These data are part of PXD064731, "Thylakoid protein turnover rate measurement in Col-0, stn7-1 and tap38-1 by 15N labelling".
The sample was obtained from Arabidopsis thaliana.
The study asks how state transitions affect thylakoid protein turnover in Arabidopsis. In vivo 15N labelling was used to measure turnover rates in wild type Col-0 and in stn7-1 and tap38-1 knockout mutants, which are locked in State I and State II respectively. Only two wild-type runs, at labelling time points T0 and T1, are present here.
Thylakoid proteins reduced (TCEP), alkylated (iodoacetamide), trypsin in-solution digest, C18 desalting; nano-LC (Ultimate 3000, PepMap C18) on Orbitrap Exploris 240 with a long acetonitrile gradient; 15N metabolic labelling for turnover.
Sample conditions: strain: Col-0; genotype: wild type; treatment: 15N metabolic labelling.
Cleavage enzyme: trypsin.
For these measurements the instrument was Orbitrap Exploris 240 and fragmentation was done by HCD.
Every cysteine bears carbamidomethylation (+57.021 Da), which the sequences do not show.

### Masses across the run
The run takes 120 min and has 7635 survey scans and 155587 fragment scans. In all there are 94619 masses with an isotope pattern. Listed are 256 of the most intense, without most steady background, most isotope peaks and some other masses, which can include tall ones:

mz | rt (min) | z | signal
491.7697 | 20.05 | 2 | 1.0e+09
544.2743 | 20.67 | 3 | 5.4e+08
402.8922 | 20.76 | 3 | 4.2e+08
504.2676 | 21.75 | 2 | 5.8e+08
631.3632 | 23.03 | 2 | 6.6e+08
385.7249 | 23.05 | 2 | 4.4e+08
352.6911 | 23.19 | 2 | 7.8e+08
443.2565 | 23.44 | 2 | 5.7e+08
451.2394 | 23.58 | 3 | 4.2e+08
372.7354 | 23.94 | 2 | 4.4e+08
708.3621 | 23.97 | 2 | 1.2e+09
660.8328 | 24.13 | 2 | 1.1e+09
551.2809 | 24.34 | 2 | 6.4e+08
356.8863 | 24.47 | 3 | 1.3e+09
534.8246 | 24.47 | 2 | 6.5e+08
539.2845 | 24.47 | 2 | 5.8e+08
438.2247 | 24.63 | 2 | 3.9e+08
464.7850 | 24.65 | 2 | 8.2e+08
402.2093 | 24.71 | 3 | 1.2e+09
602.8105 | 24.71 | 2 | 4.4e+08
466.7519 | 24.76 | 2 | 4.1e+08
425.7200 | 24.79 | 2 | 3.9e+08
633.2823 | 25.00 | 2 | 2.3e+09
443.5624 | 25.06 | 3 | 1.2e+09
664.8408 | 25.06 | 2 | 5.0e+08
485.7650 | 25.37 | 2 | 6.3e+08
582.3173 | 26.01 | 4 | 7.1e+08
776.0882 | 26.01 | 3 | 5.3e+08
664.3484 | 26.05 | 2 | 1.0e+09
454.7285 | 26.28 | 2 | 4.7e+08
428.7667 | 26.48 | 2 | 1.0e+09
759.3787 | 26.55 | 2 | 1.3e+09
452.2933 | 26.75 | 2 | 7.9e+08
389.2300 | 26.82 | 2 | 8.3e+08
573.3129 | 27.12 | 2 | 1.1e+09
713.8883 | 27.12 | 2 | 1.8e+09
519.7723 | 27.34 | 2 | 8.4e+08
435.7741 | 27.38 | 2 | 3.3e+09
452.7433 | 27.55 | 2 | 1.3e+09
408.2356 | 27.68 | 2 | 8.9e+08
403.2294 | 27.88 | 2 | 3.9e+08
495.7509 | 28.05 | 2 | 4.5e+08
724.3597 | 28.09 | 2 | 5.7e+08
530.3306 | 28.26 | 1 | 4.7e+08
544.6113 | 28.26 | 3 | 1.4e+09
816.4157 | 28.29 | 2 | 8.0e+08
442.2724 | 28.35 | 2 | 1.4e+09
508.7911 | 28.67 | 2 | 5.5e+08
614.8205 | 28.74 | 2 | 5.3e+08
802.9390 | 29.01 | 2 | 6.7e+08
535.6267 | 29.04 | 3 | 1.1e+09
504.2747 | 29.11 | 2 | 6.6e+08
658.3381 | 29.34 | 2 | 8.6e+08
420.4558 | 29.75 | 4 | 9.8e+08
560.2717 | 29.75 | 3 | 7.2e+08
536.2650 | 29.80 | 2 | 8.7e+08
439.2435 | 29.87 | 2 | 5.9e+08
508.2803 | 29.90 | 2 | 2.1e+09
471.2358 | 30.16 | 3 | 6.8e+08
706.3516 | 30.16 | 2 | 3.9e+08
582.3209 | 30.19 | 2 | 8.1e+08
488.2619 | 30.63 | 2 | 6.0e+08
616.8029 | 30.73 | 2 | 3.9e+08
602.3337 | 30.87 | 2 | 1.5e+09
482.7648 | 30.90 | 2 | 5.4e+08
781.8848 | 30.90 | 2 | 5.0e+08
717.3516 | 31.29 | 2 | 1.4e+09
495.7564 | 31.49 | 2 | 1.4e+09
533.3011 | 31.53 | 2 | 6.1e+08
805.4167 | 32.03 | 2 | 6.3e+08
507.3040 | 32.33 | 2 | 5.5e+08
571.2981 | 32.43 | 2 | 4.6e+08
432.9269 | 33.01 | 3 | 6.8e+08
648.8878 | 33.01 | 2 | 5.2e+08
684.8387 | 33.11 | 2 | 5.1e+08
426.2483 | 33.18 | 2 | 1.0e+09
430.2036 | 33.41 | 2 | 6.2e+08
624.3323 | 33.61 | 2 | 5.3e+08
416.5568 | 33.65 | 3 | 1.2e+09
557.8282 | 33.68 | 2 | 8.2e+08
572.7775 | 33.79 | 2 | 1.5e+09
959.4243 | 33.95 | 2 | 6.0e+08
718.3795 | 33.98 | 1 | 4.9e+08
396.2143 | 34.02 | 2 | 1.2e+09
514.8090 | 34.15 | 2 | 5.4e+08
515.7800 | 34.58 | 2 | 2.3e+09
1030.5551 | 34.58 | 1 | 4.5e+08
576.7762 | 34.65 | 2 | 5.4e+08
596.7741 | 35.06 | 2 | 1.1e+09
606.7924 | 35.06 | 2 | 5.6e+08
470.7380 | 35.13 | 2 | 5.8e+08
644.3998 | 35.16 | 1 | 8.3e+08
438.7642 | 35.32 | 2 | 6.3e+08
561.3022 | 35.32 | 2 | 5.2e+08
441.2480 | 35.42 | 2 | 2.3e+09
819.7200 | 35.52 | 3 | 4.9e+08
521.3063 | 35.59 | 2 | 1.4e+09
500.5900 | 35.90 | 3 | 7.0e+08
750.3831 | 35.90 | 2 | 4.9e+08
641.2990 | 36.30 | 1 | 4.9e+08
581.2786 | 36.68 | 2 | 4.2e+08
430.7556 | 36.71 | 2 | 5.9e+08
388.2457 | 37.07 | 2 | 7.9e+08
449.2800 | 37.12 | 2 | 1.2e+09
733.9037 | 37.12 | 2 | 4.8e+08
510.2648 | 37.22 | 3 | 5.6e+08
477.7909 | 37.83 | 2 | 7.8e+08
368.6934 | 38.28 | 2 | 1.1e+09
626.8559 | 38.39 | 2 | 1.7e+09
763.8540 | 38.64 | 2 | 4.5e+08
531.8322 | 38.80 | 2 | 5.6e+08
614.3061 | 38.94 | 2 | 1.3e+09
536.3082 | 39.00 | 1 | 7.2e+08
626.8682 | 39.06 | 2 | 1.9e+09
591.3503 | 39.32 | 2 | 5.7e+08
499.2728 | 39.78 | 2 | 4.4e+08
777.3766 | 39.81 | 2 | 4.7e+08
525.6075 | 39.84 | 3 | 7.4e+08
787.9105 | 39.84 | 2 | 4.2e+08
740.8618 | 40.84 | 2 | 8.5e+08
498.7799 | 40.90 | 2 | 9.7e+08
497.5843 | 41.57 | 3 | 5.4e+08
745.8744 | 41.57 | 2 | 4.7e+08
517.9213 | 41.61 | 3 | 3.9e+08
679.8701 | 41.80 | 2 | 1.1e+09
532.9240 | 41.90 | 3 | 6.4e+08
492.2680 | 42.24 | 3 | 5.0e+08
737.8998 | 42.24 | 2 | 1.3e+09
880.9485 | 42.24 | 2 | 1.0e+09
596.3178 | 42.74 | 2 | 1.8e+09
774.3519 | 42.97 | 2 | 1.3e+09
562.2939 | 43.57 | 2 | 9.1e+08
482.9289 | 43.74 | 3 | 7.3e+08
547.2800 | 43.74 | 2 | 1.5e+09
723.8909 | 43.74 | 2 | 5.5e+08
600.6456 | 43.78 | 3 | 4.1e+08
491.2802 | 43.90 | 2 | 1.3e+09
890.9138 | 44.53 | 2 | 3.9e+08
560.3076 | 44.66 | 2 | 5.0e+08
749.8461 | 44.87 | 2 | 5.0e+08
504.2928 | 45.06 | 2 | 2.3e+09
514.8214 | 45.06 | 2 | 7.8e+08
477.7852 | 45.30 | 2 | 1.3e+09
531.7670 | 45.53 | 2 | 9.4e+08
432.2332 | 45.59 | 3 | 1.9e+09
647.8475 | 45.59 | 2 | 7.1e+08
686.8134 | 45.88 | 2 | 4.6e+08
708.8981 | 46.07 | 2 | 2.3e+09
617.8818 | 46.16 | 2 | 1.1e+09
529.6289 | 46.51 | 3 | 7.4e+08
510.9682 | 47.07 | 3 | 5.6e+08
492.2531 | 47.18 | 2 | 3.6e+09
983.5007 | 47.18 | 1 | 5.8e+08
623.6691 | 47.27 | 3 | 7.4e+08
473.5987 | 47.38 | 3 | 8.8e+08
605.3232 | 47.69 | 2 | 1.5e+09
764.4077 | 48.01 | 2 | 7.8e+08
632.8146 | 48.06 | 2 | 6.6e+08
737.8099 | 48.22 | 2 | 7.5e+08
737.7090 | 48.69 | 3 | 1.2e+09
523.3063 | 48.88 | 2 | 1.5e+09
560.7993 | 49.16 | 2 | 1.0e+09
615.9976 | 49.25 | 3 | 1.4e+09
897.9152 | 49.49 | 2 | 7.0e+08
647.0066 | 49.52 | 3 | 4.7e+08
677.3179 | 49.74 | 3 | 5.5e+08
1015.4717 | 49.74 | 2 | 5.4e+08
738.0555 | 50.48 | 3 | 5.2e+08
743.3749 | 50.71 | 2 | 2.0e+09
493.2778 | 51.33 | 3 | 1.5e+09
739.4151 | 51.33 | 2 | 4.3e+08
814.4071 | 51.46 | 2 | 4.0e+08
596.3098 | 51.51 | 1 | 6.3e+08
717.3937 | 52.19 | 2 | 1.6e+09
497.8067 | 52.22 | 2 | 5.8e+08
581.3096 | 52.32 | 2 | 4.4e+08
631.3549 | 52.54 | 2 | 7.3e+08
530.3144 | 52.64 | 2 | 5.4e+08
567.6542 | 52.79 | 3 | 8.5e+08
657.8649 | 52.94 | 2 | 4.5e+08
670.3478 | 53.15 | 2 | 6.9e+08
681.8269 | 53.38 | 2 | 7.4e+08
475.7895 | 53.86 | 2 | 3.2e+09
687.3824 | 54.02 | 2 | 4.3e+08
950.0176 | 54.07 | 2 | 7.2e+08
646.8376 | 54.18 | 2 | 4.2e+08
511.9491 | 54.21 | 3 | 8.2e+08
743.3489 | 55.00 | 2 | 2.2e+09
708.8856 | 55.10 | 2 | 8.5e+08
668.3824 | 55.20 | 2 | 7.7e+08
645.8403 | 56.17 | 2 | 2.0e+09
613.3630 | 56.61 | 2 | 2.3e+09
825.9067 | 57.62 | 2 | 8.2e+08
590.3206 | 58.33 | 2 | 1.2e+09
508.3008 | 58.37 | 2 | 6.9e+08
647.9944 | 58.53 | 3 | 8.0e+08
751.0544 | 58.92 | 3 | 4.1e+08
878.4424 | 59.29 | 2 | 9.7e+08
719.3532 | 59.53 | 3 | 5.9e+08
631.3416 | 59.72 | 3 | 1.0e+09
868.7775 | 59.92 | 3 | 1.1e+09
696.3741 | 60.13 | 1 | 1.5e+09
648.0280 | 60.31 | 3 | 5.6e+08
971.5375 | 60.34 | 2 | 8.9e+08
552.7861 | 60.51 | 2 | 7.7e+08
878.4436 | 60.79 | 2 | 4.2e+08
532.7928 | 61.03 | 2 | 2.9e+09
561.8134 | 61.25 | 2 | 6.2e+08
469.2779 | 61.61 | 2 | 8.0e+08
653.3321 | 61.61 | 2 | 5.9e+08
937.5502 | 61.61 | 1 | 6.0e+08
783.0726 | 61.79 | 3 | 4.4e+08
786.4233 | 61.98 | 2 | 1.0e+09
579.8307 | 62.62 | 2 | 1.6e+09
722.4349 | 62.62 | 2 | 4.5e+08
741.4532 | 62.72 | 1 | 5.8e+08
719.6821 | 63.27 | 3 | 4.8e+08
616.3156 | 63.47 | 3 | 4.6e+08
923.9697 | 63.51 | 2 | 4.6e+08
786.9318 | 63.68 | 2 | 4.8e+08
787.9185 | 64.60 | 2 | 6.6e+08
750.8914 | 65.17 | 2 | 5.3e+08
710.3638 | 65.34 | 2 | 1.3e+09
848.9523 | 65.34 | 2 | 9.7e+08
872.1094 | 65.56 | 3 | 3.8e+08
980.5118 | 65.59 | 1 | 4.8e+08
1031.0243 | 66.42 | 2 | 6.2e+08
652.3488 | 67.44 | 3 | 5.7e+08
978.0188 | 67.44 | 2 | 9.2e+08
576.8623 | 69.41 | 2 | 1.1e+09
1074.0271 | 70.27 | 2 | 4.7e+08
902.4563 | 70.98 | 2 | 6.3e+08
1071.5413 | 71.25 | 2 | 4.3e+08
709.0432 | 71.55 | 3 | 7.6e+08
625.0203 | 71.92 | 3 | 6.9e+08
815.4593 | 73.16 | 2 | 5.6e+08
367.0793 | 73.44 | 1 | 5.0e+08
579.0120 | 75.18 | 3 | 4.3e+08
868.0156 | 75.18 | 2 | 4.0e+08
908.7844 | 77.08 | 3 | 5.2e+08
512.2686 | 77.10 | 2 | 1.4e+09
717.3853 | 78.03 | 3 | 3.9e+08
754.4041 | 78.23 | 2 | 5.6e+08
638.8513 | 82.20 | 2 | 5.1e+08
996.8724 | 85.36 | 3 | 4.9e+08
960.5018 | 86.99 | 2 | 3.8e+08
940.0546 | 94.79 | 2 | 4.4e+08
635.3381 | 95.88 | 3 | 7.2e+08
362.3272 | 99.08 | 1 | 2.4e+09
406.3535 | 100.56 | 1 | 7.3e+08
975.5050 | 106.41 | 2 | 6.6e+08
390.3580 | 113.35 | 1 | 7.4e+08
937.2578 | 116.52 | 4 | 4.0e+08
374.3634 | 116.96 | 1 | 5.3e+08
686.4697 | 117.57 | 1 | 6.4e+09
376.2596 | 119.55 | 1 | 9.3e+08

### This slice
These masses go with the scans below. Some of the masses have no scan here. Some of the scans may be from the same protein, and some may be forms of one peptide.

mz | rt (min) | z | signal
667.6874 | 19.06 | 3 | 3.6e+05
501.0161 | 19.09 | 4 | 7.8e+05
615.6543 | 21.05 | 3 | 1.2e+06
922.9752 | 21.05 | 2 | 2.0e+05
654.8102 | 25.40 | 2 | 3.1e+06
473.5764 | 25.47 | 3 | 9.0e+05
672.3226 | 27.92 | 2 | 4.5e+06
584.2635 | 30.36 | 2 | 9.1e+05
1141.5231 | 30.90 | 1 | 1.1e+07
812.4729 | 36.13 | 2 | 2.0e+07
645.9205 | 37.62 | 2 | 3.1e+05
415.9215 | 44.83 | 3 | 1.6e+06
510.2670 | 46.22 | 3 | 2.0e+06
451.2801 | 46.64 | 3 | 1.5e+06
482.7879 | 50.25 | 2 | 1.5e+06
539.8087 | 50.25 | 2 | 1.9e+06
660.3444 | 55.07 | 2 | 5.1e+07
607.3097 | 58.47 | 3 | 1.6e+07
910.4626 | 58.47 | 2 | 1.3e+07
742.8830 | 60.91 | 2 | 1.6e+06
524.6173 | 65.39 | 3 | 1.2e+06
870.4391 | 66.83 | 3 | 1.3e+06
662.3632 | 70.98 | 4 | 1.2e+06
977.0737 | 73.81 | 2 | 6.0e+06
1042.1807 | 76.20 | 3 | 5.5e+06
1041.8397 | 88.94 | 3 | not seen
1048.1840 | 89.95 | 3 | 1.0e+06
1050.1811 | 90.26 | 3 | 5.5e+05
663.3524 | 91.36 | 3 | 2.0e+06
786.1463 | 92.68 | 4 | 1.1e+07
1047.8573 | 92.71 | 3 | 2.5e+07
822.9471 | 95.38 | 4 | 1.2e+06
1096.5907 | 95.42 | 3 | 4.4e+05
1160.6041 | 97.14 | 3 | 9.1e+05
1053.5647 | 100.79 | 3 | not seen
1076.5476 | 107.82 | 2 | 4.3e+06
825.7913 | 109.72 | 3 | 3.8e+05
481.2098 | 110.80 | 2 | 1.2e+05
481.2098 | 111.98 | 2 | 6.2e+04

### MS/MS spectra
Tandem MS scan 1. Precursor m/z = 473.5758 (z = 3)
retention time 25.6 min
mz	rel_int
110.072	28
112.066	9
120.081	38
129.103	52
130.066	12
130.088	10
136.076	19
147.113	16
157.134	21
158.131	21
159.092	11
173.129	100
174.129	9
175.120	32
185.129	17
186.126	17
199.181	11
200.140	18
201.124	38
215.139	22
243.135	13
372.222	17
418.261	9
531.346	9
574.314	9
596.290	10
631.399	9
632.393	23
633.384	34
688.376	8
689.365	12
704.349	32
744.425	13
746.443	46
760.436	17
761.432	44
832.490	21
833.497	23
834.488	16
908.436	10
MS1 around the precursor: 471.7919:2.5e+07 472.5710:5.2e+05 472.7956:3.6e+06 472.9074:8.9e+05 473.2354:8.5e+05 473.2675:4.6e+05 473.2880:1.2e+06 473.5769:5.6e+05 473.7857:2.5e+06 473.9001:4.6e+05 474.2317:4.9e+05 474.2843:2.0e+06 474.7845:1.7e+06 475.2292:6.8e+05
Marked peaks:
- y1, 175.120
- a2, 200.140
- y10(2+), 596.290
Candidate: NLDDTVTDEKLR, probability 0.60

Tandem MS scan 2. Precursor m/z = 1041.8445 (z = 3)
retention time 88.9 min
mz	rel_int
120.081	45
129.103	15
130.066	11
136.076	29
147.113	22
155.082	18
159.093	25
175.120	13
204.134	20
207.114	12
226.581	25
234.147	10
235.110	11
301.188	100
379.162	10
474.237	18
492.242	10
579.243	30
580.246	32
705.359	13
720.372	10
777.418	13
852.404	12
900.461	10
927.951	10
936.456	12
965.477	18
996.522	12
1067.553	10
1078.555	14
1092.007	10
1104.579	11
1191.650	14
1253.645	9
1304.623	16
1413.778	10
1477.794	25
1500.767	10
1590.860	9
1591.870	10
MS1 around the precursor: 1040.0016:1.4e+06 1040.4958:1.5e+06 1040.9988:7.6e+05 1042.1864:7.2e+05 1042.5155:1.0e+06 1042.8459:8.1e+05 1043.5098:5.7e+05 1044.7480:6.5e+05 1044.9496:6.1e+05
Marked peaks:
- Imm-F, 120.081
- y1-H2O, 129.103
- Imm-Y, 136.076
- y1, 147.113
- b2, 155.082
- Imm-W, 159.093
- y2, 204.134
- internal AY-CO, 207.114
- internal AY, 235.110
- y3, 301.188
- y9, 996.522
- y10, 1067.553
- y11, 1253.645
- b12, 1304.623
- b14, 1500.767
Candidate: GPIENLFDHIAD[Dehydrated]PVANNAWAYATNFVPGK, probability 0.15; GPIENLFD[Dehydrated]HIADPVANNAWAYATNFVPGK, probability 0.15

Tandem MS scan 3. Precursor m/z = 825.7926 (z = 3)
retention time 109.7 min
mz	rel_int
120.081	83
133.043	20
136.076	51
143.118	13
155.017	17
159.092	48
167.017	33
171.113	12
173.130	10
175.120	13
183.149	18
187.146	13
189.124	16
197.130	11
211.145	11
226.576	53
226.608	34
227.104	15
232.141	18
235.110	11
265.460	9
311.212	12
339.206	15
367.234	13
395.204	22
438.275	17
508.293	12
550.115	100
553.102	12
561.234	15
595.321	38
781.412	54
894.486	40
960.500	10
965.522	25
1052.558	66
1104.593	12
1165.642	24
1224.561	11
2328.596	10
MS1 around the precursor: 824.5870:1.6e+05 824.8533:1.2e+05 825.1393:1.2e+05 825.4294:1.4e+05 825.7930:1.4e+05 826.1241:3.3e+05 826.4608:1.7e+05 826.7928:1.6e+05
Marked peaks:
- Imm-C(cam), 133.043
- Imm-Y, 136.076
- internal GL-CO, 143.118
- Imm-W, 159.092
- internal GL, 171.113
- y1, 175.120
- internal PI-CO, 183.149
- internal PI, 211.145
- y2, 232.141
- b4, 339.206
- internal PIVG, 367.234
- y3, 395.204
- b5, 438.275
- y4, 508.293
- y5, 595.321
- y6, 781.412
- y7, 894.486
- y8, 965.522
- y9, 1052.558
- y10, 1165.642
Candidate: GAPIVGLTGATVCLISALWSLYGR, probability 0.99

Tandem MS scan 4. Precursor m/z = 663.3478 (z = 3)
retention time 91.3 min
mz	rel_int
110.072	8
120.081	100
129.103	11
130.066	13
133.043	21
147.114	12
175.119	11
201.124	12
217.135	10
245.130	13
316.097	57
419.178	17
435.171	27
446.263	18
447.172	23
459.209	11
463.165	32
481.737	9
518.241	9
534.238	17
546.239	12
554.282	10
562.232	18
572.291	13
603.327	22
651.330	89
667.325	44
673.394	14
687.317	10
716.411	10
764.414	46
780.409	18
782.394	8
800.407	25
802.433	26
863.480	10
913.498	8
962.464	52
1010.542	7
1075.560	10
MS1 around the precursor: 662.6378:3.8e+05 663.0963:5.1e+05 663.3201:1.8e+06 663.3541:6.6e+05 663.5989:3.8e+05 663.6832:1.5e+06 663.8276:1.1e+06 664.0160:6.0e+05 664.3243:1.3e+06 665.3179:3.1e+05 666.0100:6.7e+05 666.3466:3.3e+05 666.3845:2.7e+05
Marked peaks:
- y1-H2O, 129.103
- Imm-C(cam), 133.043
- y1, 147.114
- b2, 201.124
- y4, 446.263
- b4, 459.209
- y8(2+), 481.737
- b5-H2O, 554.282
- b5, 572.291
- y6, 673.394
- b7-H2O, 782.394
- b7, 800.407
- y7, 802.433
- b8, 913.498
- y8, 962.464
- y9, 1075.560
Candidate: LSEELLDLLCENLGLEK, probability 0.99

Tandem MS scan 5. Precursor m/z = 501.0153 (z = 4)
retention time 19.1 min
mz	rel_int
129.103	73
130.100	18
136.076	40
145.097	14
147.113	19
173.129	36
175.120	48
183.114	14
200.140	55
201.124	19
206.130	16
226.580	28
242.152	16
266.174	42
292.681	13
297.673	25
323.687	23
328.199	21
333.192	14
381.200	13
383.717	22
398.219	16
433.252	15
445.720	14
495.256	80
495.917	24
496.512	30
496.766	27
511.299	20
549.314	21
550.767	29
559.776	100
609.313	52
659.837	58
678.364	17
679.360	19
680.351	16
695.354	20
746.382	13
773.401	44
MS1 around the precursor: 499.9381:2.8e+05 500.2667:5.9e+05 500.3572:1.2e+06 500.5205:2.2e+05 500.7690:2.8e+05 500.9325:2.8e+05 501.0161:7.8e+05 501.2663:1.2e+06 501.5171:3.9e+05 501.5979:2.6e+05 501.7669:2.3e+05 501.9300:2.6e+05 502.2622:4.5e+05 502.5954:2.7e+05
Marked peaks:
- internal TV-CO, 173.129
- y1, 175.120
- internal TV-H2O, 183.114
- internal TV, 201.124
- y4(2+), 266.174
- b5-H2O(2+), 297.673
- y5(2+), 323.687
- b6-H2O(2+), 333.192
- y6(2+), 381.200
- b7-H2O(2+), 383.717
- b8-H2O(2+), 433.252
- y7(2+), 445.720
- y8(2+), 495.256
- prec-H2O(4+), 496.512
- prec-NH3(4+), 496.766
- b4, 511.299
- y9-H2O(2+), 550.767
- y9(2+), 559.776
- y10(2+), 609.313
- y11(2+), 659.837
- y12(2+), 695.354
Candidate: RKPETATVEVEDDSIRR, probability 0.99

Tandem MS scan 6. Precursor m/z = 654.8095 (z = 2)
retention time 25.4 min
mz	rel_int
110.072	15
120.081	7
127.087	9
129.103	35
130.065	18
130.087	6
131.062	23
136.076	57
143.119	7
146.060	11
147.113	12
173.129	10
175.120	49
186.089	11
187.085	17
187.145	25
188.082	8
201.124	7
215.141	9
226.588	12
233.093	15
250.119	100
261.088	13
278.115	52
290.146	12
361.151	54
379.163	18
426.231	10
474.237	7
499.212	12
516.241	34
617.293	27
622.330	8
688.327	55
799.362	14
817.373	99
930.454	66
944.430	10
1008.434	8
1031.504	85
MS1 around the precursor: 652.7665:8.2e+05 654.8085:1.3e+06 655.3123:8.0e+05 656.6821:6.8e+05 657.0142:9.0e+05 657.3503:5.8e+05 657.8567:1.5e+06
Marked peaks:
- Imm-Y, 136.076
- y1, 175.120
- internal TI-CO, 187.145
- internal TI, 215.141
- a2, 250.119
- b2-NH3, 261.088
- b2, 278.115
- y2, 290.146
- b3-H2O, 361.151
- b3, 379.163
- b4-H2O, 474.237
- y4-NH3, 499.212
- y4, 516.241
- y5, 617.293
- y6, 688.327
- y7-H2O, 799.362
- y7, 817.373
- y8, 930.454
- y9, 1031.504
Candidate: NYTIEATPEDR, probability 0.99

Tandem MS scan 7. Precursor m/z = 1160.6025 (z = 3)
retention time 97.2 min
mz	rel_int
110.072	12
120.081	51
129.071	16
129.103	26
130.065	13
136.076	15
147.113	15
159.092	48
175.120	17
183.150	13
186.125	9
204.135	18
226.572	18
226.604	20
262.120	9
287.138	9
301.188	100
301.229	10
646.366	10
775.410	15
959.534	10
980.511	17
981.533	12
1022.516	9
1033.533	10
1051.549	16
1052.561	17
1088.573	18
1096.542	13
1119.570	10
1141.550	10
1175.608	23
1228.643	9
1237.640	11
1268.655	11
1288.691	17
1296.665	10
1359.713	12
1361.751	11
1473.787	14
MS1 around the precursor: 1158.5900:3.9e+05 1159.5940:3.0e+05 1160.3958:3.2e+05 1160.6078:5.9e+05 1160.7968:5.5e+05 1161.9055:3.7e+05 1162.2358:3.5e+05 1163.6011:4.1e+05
Marked peaks:
- Imm-H, 110.072
- Imm-F, 120.081
- Imm-Y, 136.076
- Imm-W, 159.092
- y1, 175.120
- b3, 262.120
- y5, 646.366
- y6, 775.410
- y8, 959.534
- y9, 1088.573
- y10, 1175.608
- y11, 1288.691
- y12, 1359.713
- y27(2+), 1361.751
- y13, 1473.787
Candidate: FGGTSSGYSVSGGLHGVGLSVVNALSEALEVSVWR at M+1, probability 0.90

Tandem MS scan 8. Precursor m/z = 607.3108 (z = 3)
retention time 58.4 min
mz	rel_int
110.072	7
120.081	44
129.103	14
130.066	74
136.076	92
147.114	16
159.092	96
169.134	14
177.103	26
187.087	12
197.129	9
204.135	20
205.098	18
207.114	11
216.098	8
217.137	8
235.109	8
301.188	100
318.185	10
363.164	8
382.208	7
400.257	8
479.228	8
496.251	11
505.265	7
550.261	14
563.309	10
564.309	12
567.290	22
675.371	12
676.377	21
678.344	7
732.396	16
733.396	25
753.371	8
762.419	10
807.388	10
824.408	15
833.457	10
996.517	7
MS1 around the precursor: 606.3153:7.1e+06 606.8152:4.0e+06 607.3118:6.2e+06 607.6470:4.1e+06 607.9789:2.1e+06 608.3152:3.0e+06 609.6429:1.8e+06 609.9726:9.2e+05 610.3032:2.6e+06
Marked peaks:
- Imm-F, 120.081
- y1-H2O, 129.103
- Imm-Y, 136.076
- y1, 147.114
- Imm-W, 159.092
- a2, 169.134
- b2, 197.129
- y2, 204.135
- internal AY-CO, 207.114
- internal TN, 216.098
- internal AY, 235.109
- y3, 301.188
- b4, 382.208
- y4, 400.257
- b5-NH3, 479.228
- b5, 496.251
- b6-NH3, 550.261
- b6, 567.290
- b7, 753.371
- y7, 762.419
- b8-NH3, 807.388
- b8, 824.408
- y8, 833.457
- y9, 996.517
Candidate: PVANNAWAYATNFVPGK, probability 0.99

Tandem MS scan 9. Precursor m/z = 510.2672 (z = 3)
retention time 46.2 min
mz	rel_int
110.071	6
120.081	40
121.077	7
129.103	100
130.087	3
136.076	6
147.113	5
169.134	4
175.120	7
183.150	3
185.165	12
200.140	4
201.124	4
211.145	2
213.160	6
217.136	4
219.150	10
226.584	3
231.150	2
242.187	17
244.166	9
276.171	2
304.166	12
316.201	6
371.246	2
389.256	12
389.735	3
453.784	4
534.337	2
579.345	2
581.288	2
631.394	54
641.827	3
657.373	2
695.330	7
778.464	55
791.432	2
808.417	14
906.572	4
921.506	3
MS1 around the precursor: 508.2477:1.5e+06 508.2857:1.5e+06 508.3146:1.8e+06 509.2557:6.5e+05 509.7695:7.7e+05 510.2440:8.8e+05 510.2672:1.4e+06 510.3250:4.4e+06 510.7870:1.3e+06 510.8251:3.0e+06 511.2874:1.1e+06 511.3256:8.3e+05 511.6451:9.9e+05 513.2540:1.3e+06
Marked peaks: -
Candidate: no reliable match

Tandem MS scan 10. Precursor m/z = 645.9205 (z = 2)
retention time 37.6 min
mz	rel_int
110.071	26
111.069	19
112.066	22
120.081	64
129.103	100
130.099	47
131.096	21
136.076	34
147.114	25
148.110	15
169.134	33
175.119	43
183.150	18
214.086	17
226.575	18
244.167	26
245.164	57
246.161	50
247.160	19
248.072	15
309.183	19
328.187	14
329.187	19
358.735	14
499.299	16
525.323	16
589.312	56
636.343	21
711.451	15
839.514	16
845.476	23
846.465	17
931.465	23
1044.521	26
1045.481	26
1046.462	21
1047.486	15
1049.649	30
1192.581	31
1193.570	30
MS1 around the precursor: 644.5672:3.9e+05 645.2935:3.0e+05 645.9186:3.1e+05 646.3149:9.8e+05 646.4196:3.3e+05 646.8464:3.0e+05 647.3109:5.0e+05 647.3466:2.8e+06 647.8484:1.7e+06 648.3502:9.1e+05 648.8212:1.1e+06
Marked peaks:
- y1, 175.119
- y4, 499.299
- y9(2+), 525.323
- y6, 711.451
- y7, 839.514
- y9, 1049.649
Candidate: KIPLQLVPVQR, probability 0.90

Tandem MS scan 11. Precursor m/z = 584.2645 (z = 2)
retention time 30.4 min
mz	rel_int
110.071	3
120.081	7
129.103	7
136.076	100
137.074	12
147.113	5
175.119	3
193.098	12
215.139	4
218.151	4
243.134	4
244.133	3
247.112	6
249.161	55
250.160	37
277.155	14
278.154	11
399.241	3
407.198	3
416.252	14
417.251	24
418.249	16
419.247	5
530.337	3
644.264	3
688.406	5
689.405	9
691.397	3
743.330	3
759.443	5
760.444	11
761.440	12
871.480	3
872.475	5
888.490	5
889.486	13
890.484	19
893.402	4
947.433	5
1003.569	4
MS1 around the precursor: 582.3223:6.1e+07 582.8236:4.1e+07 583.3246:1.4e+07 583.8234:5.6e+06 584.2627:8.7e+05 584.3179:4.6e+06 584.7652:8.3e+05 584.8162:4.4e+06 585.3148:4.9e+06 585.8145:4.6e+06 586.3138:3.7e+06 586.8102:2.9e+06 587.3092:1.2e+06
Marked peaks:
- Imm-F, 120.081
- y1-H2O, 129.103
- Imm-Y, 136.076
- y1, 147.113
- a2, 193.098
- y5, 644.264
- y6, 743.330
- y8, 947.433
Candidate: GYGFVCYSSK, probability 0.90

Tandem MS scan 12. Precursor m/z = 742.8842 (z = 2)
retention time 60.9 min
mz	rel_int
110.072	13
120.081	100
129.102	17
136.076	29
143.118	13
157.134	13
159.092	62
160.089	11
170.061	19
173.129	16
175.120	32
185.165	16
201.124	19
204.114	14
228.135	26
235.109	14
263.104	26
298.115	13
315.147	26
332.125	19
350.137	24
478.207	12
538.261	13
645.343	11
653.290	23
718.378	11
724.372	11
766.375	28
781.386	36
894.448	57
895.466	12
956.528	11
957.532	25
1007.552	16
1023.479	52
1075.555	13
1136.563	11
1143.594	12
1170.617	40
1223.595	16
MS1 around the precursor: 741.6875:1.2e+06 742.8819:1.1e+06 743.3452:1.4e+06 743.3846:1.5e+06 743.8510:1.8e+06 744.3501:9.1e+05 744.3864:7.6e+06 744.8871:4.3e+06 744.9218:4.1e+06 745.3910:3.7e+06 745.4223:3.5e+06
Marked peaks:
- Imm-Y, 136.076
- Imm-W, 159.092
- y1, 175.120
- b2-NH3, 298.115
- b2, 315.147
- b3, 478.207
- y6, 724.372
- y7, 781.386
- y9, 1007.552
- y10, 1170.617
Candidate: WQYLIGYLGSER, probability 0.90
Further peaks fit a co-eluting peptide: FDSLEQLDEFSR, 2+, precursor 743.34. Ions: b2 263.104, b3 350.137, y4 538.261, y5 653.290, y6 766.375, y8 1023.479, y9 1136.563, y10 1223.595

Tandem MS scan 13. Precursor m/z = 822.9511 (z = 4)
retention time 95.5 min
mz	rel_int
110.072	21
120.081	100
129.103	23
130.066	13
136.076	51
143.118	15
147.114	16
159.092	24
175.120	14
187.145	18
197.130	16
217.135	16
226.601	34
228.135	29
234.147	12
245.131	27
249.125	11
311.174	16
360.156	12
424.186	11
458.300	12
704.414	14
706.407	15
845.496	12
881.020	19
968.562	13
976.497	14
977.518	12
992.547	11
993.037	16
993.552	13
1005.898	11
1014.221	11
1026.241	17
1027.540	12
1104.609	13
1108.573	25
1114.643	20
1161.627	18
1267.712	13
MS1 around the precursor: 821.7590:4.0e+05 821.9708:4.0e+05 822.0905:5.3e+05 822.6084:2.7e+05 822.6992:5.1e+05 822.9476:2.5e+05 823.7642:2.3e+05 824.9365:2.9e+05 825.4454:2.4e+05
Marked peaks:
- Imm-H, 110.072
- Imm-F, 120.081
- y1-H2O, 129.103
- Imm-Y, 136.076
- y1, 147.114
- y2, 234.147
- y17(2+), 992.547
- b9, 1027.540
- y10, 1114.643
Candidate: KIVDQSVQEYLTEFLELHPDILESIISK at M+2, probability 0.60

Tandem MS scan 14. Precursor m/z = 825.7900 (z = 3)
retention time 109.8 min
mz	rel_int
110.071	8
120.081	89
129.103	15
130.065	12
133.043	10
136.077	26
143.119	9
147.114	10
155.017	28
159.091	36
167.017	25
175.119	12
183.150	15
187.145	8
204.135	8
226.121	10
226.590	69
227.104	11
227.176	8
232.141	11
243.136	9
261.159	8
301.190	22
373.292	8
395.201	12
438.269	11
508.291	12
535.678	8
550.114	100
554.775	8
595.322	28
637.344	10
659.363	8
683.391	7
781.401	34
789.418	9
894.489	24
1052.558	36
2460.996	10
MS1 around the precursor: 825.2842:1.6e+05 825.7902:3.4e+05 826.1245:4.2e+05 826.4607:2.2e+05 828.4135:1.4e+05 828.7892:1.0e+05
The same precursor as scan 3 and at about the same time. Shared peaks include scan 3's y1, y2, y3, y4, y5, y6, y7 and y9.
Marked peaks:
- Imm-C(cam), 133.043
- Imm-Y, 136.077
- Imm-W, 159.091
- y1, 175.119
- b3, 226.121
- y2, 232.141
- y3, 395.201
- b5, 438.269
- y4, 508.291
- y5, 595.322
- y6, 781.401
- y7, 894.489
- y9, 1052.558
Candidate: GAPIVGLTGATVCLISALWSLYGR, probability 0.90

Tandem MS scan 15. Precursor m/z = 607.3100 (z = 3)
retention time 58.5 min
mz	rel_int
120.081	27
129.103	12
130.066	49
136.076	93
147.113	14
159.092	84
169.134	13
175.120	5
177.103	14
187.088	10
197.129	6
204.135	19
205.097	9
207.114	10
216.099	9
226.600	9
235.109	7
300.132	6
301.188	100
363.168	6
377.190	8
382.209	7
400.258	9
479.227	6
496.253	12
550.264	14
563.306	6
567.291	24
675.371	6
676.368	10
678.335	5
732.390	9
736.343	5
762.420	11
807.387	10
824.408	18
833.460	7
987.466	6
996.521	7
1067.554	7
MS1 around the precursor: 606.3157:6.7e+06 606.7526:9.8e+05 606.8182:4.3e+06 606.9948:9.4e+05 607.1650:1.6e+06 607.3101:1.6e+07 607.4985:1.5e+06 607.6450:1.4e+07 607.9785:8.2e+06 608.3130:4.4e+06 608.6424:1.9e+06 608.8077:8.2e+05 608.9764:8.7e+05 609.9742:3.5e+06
Same precursor as scan 8 and at about the same time. Shared peaks include scan 8's b8, y1, y2, y3, y4, y7, y8 and y9.
Marked peaks:
- Imm-F, 120.081
- y1-H2O, 129.103
- Imm-Y, 136.076
- y1, 147.113
- Imm-W, 159.092
- a2, 169.134
- b2, 197.129
- y2, 204.135
- internal AY-CO, 207.114
- internal TN, 216.099
- internal AY, 235.109
- internal ANN, 300.132
- y3, 301.188
- internal TNF, 363.168
- b4, 382.209
- y4, 400.258
- b5-NH3, 479.227
- b5, 496.253
- b6-NH3, 550.264
- b6, 567.291
- b7-NH3, 736.343
- y7, 762.420
- b8-NH3, 807.387
- b8, 824.408
- y8, 833.460
- b9, 987.466
- y9, 996.521
- y10, 1067.554
Candidate: PVANNAWAYATNFVPGK, probability 0.99

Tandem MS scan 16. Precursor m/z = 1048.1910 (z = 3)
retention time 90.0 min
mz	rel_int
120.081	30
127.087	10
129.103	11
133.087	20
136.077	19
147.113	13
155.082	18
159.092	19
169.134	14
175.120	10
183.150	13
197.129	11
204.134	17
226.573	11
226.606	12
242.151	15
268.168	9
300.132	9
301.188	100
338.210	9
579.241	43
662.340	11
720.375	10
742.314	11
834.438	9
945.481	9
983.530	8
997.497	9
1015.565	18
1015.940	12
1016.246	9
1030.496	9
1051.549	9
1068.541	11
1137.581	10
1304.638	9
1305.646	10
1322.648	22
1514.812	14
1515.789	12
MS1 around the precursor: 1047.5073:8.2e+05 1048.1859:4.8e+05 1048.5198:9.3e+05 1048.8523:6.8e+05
Relative to scan 8, this peptide measures about 1322.64 Da heavier. Recurring here: that scan's y1, y2 and y3.
Marked peaks:
- Imm-F, 120.081
- a2, 127.087
- y1-H2O, 129.103
- Imm-Y, 136.077
- y1, 147.113
- b2, 155.082
- Imm-W, 159.092
- internal PV-CO, 169.134
- internal PV, 197.129
- y2, 204.134
- b3, 268.168
- internal ANN, 300.132
- y3, 301.188
- y8, 834.438
- y9, 997.497
- y10, 1068.541
- b12-H2O, 1304.638
- b12-H2O 13C, 1305.646
- b12, 1322.648
Candidate: GPIENLFDHIADPVANNAWAYATN[Deamidated]FVPGK, probability 0.85

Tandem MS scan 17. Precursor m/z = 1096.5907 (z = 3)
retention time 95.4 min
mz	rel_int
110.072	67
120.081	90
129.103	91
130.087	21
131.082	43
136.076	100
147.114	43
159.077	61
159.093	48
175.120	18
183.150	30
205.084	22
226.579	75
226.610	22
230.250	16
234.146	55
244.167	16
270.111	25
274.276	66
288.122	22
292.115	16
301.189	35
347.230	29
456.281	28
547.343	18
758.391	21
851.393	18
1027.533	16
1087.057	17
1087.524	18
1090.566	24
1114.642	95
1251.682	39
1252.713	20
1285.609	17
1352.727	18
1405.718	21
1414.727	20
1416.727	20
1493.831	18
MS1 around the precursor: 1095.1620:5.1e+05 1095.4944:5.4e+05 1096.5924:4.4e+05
Marked peaks:
- Imm-H, 110.072
- Imm-F, 120.081
- y1-H2O, 129.103
- y1-NH3, 130.087
- Imm-Y, 136.076
- y1, 147.114
- y2, 234.146
- y3, 347.230
- b4, 456.281
- y5, 547.343
- b13-H2O(2+), 758.391
- b9, 1027.533
- b18(2+), 1087.057
- prec-NH3(3+), 1090.566
- y10, 1114.642
- y11, 1251.682
- b24-NH3(2+), 1405.718
- y13, 1493.831
Candidate: KIVDQSVQEYLTEFLELHPDILESIISK at M+1, probability 0.75; KIVDQSVQ[Deamidated]EYLTEFLELHPDILESIISK, probability 0.10

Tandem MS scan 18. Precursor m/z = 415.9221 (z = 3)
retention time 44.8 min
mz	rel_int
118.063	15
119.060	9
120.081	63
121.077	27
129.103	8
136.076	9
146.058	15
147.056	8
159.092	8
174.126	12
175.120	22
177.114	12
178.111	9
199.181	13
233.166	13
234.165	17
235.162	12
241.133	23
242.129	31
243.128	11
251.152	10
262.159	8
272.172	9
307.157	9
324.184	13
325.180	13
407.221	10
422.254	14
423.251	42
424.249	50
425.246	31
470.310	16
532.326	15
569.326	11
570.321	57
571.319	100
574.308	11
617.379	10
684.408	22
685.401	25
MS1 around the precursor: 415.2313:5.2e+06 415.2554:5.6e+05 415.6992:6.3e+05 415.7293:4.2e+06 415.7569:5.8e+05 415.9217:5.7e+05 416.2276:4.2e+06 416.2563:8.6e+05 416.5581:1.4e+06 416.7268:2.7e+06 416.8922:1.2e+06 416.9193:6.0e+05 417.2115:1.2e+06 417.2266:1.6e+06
Marked peaks:
- Imm-F, 120.081
- y1, 175.120
- b2, 251.152
- y2, 272.172
- y4, 470.310
- b5, 532.326
- y5, 617.379
Candidate: LHPALPFVVPR, probability 0.99

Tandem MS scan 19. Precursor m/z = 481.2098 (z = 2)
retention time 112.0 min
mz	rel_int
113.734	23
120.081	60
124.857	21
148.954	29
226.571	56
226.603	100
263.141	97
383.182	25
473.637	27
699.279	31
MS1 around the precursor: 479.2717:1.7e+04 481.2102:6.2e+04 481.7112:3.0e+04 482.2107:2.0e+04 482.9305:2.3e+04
Marked peaks:
- b2, 263.141
- y5, 699.279
Candidate: VYYCTQQ, probability 0.60

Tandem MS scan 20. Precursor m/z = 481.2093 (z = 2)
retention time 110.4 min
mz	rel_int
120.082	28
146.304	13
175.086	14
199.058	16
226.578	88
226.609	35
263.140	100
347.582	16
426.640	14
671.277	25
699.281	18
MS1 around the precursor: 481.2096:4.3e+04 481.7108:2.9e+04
Marked peaks:
- b2, 263.140
- y5, 699.281
Candidate: VYYCTQQ, probability 0.60

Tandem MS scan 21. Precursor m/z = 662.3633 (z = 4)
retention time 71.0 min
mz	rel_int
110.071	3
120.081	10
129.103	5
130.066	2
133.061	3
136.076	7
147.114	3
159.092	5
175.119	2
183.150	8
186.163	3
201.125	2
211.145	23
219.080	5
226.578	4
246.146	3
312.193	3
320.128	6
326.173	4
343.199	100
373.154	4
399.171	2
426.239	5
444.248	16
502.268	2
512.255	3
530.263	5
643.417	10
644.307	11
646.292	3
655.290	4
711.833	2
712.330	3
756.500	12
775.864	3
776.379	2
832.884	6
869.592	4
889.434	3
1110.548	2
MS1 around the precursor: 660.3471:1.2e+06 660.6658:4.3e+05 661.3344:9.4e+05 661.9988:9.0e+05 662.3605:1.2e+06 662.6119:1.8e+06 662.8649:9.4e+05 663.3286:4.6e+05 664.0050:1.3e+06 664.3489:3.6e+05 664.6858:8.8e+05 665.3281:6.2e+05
Marked peaks:
- y1-H2O, 129.103
- Imm-Y, 136.076
- y1, 147.114
- y7, 643.417
- b6, 646.292
- b11(2+), 655.290
- b12(2+), 711.833
- b12(2+) 13C, 712.330
- y8, 756.500
- b13(2+), 775.864
- b14(2+), 832.884
- y9, 869.592
- b15(2+), 889.434
Candidate: KDEAAMYKNEEIQNLILGLGLGVK, probability 0.90

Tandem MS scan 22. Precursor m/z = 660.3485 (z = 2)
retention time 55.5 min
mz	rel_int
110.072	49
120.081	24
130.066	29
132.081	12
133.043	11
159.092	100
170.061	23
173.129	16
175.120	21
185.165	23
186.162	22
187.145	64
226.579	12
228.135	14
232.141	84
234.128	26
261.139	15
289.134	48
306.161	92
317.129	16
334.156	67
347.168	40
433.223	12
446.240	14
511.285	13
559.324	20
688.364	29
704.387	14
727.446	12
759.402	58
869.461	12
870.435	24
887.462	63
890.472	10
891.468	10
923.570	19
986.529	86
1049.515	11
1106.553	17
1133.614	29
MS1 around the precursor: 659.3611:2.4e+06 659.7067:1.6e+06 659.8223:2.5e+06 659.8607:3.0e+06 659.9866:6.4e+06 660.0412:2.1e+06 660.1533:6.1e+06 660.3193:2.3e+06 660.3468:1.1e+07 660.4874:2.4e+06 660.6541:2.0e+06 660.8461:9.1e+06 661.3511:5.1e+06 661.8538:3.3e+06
Marked peaks:
- Imm-F, 120.081
- Imm-W, 159.092
- y1, 175.120
- a2, 306.161
- b2, 334.156
- y6, 704.387
- y9, 986.529
- y10, 1133.614
Candidate: WFKGPAM[Oxidation]ITPR, probability 0.25; AYGRLGQARDGR, probability 0.15

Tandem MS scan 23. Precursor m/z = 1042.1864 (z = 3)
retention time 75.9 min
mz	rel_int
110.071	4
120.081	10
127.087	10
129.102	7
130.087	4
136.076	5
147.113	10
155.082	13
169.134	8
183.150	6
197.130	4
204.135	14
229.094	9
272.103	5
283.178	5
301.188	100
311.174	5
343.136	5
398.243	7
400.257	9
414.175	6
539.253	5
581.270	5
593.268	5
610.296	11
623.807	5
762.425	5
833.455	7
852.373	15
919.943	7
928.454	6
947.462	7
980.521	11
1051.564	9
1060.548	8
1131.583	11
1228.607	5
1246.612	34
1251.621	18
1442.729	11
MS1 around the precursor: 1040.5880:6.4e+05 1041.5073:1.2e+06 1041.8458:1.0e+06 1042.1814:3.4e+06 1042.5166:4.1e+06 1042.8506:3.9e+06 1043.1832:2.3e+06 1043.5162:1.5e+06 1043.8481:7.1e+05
Marked peaks:
- Imm-H, 110.071
- Imm-F, 120.081
- a2, 127.087
- y1-H2O, 129.102
- y1-NH3, 130.087
- Imm-Y, 136.076
- y1, 147.113
- b2, 155.082
- internal PV-CO, 169.134
- internal PV, 197.130
- y2, 204.135
- internal NN, 229.094
- y3-H2O, 283.178
- y3, 301.188
- y4, 400.257
- y7, 762.425
- y8, 833.455
- b8-NH3, 852.373
Candidate: GPIEN[Ammonia-loss]LFDHIADPVANNAWAYATNFVPGK, probability 0.15; GPIENLFDHIADPVAN[Ammonia-loss]NAWAYATNFVPGK, probability 0.10; GPIENLFDHIADPVANN[Ammonia-loss]AWAYATNFVPGK, probability 0.10

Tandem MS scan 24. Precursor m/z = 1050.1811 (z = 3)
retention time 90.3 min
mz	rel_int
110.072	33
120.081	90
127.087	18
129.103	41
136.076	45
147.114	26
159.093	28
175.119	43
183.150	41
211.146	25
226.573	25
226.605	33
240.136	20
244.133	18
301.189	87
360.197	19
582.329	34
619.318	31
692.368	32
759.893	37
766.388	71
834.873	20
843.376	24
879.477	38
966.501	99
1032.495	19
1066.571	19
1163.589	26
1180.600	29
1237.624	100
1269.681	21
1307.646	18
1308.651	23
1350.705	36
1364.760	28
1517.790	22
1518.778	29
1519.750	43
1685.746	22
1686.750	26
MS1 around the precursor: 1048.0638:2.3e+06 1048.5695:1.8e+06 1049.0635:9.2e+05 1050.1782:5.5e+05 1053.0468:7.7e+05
Marked peaks:
- Imm-F, 120.081
- Imm-Y, 136.076
- y1, 175.119
- b3, 244.133
- y3, 360.197
- y6, 619.318
- y7, 766.388
- b15(2+), 843.376
- y8, 879.477
- y9, 966.501
- y21(2+), 1163.589
- y11, 1180.600
- y12, 1237.624
- y13, 1350.705
- b15, 1685.746
- b15 13C, 1686.750
Candidate: AATESFTDYREDIGEILGDVSIFTASGQR, probability 0.90

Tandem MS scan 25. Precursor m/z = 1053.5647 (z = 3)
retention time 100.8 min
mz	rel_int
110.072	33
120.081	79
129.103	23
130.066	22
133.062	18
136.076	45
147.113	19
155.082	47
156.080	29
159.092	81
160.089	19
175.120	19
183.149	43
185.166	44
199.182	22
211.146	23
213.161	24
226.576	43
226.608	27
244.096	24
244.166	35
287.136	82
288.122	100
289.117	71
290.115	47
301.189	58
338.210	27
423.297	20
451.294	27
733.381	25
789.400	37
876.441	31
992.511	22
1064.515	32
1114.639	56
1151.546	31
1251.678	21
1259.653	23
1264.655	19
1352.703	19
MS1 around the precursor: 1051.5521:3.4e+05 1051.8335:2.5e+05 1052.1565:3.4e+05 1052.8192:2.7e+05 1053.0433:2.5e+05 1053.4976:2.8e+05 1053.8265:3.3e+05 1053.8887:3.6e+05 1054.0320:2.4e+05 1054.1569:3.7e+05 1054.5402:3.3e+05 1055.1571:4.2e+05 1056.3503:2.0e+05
Marked peaks:
- Imm-H, 110.072
- Imm-F, 120.081
- y1-H2O, 129.103
- Imm-Y, 136.076
- y1, 147.113
- a2, 185.166
- b2, 213.161
- y10, 1114.639
- y11, 1251.678
Candidate: IVDQSVQEYLTEFLELHPDILESIISK, probability 0.60

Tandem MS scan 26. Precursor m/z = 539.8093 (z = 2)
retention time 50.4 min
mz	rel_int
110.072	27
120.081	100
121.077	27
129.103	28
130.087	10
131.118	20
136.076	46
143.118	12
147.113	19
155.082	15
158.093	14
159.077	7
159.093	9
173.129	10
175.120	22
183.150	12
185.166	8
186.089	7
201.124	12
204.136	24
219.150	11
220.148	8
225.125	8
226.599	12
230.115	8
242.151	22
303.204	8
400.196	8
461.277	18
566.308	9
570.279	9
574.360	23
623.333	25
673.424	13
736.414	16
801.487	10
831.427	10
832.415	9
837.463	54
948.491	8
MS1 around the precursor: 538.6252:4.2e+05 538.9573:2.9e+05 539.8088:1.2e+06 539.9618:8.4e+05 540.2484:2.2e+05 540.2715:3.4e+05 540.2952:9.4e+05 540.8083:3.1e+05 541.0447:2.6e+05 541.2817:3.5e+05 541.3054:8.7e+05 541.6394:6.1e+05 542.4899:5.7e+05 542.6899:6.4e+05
Marked peaks:
- Imm-F, 120.081
- y1-NH3, 158.093
- y1, 175.120
- b2-NH3, 225.125
- b2, 242.151
- y4, 566.308
- y5, 623.333
- y6, 736.414
- y7, 837.463
- y8-NH3, 948.491
Candidate: IQTLGPFFR, probability 0.99

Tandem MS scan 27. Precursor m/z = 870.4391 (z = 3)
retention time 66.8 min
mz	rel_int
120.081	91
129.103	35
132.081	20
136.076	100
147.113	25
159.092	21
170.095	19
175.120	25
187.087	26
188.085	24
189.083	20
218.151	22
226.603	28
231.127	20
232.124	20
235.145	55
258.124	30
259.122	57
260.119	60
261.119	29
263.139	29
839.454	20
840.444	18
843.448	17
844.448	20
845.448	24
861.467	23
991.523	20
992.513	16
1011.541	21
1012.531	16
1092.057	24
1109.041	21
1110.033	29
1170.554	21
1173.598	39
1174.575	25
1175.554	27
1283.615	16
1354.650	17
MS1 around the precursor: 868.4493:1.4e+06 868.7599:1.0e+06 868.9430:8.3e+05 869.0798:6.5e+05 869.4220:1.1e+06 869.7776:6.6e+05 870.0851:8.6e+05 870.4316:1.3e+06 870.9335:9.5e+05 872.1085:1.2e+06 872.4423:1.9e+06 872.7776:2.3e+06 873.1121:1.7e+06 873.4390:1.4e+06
Marked peaks:
- Imm-F, 120.081
- y1-H2O, 129.103
- Imm-Y, 136.076
- y1, 147.113
- y2, 218.151
- a2, 235.145
- b2, 263.139
- y15(2+), 861.467
- y19(2+), 1092.057
- y20(2+), 1173.598
Candidate: VYYCTQ[Deamidated]AAIRPPTFVFFVNDAK at M+1, probability 0.30; VYYCTQAAIRPPTFVFFVN[Deamidated]DAK at M+1, probability 0.15; VYYCTQAAIRPPTFVFFVNDAK at M+2, probability 0.10

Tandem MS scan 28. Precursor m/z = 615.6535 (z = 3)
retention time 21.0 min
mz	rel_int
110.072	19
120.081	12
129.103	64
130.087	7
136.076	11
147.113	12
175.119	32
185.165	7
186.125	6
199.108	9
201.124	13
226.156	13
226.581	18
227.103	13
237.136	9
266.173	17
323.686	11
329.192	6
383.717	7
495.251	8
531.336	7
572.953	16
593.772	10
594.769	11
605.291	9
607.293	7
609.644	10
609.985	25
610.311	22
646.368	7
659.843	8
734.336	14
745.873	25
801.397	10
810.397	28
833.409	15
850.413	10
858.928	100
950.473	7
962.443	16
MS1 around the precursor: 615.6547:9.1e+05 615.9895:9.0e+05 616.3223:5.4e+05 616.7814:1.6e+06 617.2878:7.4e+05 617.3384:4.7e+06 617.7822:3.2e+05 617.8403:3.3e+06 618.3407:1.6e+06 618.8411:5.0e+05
Relative to scan 5, this peptide measures about 156.09 Da lighter. Shared peaks include scan 5's y1, y4(2+), y5(2+), y8(2+) and y11(2+).
Marked peaks:
- y1, 175.119
- internal PE-CO, 199.108
- internal TV, 201.124
- b2, 226.156
- internal PE, 227.103
- y4(2+), 266.173
- y5(2+), 323.686
- y8(2+), 495.251
- y4, 531.336
- y15(3+), 572.953
- prec-H2O(3+), 609.644
- prec-NH3(3+), 609.985
- b6-H2O, 610.311
- y5, 646.368
- y11(2+), 659.843
- y13(2+), 745.873
- y14-H2O(2+), 801.397
- y14(2+), 810.397
- y15-NH3(2+), 850.413
- y15(2+), 858.928
Candidate: KPETATVEVEDDSIRR, probability 0.99

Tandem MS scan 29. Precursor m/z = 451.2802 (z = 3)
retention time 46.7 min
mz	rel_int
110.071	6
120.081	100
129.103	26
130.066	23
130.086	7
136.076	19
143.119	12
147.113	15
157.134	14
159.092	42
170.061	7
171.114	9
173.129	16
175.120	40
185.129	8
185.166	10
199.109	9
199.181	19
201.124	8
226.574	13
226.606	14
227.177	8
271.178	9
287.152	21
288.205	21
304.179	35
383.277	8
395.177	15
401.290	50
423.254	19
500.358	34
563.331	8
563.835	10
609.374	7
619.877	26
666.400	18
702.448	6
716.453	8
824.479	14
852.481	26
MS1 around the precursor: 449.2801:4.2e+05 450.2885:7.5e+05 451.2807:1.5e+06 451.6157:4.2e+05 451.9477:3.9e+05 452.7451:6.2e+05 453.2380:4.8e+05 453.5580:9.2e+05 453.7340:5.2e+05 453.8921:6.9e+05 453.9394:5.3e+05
Marked peaks:
- Imm-W, 159.092
- y1, 175.120
- a2, 199.181
- b2, 227.177
- y2-NH3, 271.178
- y2, 288.205
- b3, 383.277
- y3, 401.290
- y4, 500.358
- y9(2+), 563.331
- y9(2+) 13C, 563.835
- b5, 609.374
- y10(2+), 619.877
- b6, 666.400
- a7, 824.479
- b7, 852.481
Candidate: LLRPEGWVIIR, probability 0.99

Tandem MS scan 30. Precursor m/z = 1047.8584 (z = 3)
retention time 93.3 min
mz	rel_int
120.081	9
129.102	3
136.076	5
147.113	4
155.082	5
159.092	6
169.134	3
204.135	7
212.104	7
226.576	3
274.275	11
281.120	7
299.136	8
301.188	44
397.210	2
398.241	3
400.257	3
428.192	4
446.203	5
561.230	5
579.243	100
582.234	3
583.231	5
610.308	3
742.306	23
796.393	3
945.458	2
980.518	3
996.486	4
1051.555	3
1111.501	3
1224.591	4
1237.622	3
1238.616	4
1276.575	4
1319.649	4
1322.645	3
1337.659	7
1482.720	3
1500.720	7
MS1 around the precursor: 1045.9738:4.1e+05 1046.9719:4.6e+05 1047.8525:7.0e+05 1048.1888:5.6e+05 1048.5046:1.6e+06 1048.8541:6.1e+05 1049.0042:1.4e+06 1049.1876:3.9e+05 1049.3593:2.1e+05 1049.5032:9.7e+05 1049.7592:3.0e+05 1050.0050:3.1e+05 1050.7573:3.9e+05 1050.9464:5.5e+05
Relative to scan 16, the neutral mass is about 1.00 Da lighter. The peaks in common include that scan's b2, b12, y1, y2 and y3.
Marked peaks:
- Imm-F, 120.081
- y1-H2O, 129.102
- Imm-Y, 136.076
- y1, 147.113
- b2, 155.082
- Imm-W, 159.092
- y2, 204.135
- y3, 301.188
- b4, 397.210
- y4, 400.257
- b12, 1322.645
Candidate: GPIENLFDHIADPVANNAWAYATNFVPGK, probability 0.90

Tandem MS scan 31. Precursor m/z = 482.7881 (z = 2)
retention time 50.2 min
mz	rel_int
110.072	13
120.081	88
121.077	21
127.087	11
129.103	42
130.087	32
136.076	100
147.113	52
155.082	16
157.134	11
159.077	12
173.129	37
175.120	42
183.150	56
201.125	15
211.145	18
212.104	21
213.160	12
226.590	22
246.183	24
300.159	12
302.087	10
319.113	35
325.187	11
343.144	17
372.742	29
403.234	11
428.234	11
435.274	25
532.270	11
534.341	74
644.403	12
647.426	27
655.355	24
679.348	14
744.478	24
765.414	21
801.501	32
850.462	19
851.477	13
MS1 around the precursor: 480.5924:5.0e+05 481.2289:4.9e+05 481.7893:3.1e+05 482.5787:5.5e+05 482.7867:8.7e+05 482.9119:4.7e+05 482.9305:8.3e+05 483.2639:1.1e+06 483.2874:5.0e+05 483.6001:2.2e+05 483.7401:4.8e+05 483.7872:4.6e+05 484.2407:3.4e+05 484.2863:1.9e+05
Marked peaks:
- Imm-F, 120.081
- internal GP-CO, 127.087
- Imm-Y, 136.076
- internal GP, 155.082
- y1, 175.120
- internal PL-CO, 183.150
- internal PL, 211.145
- internal LV, 213.160
- y6(2+), 372.742
- y3, 435.274
- y4, 534.341
- y5, 647.426
- y6, 744.478
- y7, 801.501
Candidate: YGPLVFLR, probability 0.98

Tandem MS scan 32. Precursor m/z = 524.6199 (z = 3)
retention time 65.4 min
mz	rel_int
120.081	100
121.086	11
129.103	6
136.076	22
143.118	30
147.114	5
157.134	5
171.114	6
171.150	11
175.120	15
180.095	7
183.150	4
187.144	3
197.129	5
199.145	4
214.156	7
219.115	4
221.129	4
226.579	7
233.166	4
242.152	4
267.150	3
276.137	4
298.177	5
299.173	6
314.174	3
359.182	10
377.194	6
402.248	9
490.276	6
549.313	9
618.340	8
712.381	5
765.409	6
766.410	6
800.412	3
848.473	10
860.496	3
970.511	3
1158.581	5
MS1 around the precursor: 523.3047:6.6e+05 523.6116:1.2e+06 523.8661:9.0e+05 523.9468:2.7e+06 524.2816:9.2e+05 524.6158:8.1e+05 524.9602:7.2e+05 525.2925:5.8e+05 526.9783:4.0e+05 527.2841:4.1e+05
Marked peaks:
- Imm-F, 120.081
- Imm-F 13C, 121.086
- Imm-Y, 136.076
- internal LG-CO, 143.118
- internal LG, 171.114
- y1, 175.120
- y4, 402.248
- y5, 549.313
- y6, 712.381
- b8, 860.496
Candidate: KAYDVLGLYFGLGR, probability 0.90

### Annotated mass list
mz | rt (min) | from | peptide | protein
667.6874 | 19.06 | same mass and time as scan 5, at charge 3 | RKPETATVEVEDDSIRR | hypothetical protein (A0A7G2EPN7)
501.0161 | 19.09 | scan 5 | RKPETATVEVEDDSIRR | hypothetical protein (A0A7G2EPN7)
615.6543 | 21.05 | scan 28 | KPETATVEVEDDSIRR | hypothetical protein (A0A7G2EPN7)
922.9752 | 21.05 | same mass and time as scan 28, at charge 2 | KPETATVEVEDDSIRR | hypothetical protein (A0A7G2EPN7)
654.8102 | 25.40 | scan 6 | NYTIEATPEDR | Thioredoxin superfamily protein (Q8L5Y8)
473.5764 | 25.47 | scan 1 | NLDDTVTDEKLR (uncertain) | PAB4, if the peptide is right
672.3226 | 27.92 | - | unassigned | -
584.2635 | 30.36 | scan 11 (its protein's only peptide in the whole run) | GYGFVCYSSK | hypothetical protein (A0A178WD38) (rests on one peptide)
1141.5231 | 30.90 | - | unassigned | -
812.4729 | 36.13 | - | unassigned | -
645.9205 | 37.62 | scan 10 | KIPLQLVPVQR | CYP71B2
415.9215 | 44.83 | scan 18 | LHPALPFVVPR | CYP71B2
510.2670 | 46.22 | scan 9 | unassigned | -
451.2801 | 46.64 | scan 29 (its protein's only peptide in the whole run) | LLRPEGWVIIR | QUA2 (rests on one peptide)
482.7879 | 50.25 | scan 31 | YGPLVFLR | CYP71B2 (or a close relative)
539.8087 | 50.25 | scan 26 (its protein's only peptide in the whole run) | IQTLGPFFR | DNA polymerase kappa (A0A654EII6) (rests on one peptide)
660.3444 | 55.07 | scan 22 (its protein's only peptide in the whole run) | WFKGPAM[Oxidation]ITPR (only a guess) | At3g27150, if the peptide is right (rests on one peptide)
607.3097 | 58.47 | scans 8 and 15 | PVANNAWAYATNFVPGK | LHCB2.4
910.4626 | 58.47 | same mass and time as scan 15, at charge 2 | PVANNAWAYATNFVPGK | LHCB2.4
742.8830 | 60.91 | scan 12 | WQYLIGYLGSER | hypothetical protein (A0A7G2EPN7)
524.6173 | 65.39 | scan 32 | KAYDVLGLYFGLGR | Thioredoxin superfamily protein (Q8L5Y8)
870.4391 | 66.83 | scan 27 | VYYCTQ[Deamidated]AAIRPPTFVFFVNDAK at M+1 (only a guess) | GTPase Der (A0A178VLJ5), if the peptide is right
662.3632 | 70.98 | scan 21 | KDEAAMYKNEEIQNLILGLGLGVK | GYRBM (or a close relative)
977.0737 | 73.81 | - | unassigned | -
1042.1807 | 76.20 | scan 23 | GPIEN[Ammonia-loss]LFDHIADPVANNAWAYATNFVPGK (only a guess) | LHCB2.4, if the peptide is right
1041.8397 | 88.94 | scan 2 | GPIENLFDHIAD[Dehydrated]PVANNAWAYATNFVPGK (only a guess) | LHCB2.4, if the peptide is right
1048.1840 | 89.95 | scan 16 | GPIENLFDHIADPVANNAWAYATN[Deamidated]FVPGK | LHCB2.4
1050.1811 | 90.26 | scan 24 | AATESFTDYREDIGEILGDVSIFTASGQR | Thioredoxin superfamily protein (Q8L5Y8)
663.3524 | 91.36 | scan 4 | LSEELLDLLCENLGLEK | ACO4
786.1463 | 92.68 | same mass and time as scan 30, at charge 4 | GPIENLFDHIADPVANNAWAYATNFVPGK | LHCB2.4
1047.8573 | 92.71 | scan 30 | GPIENLFDHIADPVANNAWAYATNFVPGK | LHCB2.4
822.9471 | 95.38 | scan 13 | KIVDQSVQEYLTEFLELHPDILESIISK at M+2 (uncertain) | GYRBM, if the peptide is right
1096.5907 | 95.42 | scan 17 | KIVDQSVQEYLTEFLELHPDILESIISK at M+1 (uncertain) | GYRBM, if the peptide is right
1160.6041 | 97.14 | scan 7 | FGGTSSGYSVSGGLHGVGLSVVNALSEALEVSVWR at M+1 | GYRBM
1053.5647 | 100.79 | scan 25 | IVDQSVQEYLTEFLELHPDILESIISK (uncertain) | GYRBM, if the peptide is right
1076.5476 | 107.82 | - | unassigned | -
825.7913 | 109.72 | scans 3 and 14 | GAPIVGLTGATVCLISALWSLYGR | hypothetical protein (A0A7G2EPN7)
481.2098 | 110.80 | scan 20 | VYYCTQQ (uncertain) | a variant or close relative of GTPase Der (A0A178VLJ5), if the peptide is right
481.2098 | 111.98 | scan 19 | VYYCTQQ (uncertain) | a variant or close relative of GTPase Der (A0A178VLJ5), if the peptide is right

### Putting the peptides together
- Scans 3, 5, 12, 14 and 28: 4 peptides of hypothetical protein (AT9943_LOCUS12050, A0A7G2EPN7). These scans cover residues 67-83, 229-252 and 264-275 of its 874 residues.
- Scans 6, 24 and 32: 3 peptides of Thioredoxin superfamily protein (At5g65840, Q8L5Y8). These scans cover residues 76-104, 184-197 and 220-230 of its 275 residues.
- Scans 7 and 21: 2 peptides of DNA gyrase subunit B, mitochondrial (GYRBM, Q94BZ7). These scans cover residues 189-223 and 551-574 of its 732 residues. 1 of the peptides could also come from a close relative. Scans 13, 17 and 25 may belong here too.
- Scans 8, 15, 16 and 30: 2 peptides of Chlorophyll a-b binding protein 2.4, chloroplastic (LHCB2.4, Q9XF87). These scans cover residues 238-266 of its 266 residues. Scans 2 and 23 may belong here too.
- Scans 10, 18 and 31: 3 peptides of Cytochrome P450 71B2 (CYP71B2, O65788). These scans cover residues 62-69, 366-376 and 491-501 of its 502 residues. 1 of the peptides could also come from a close relative.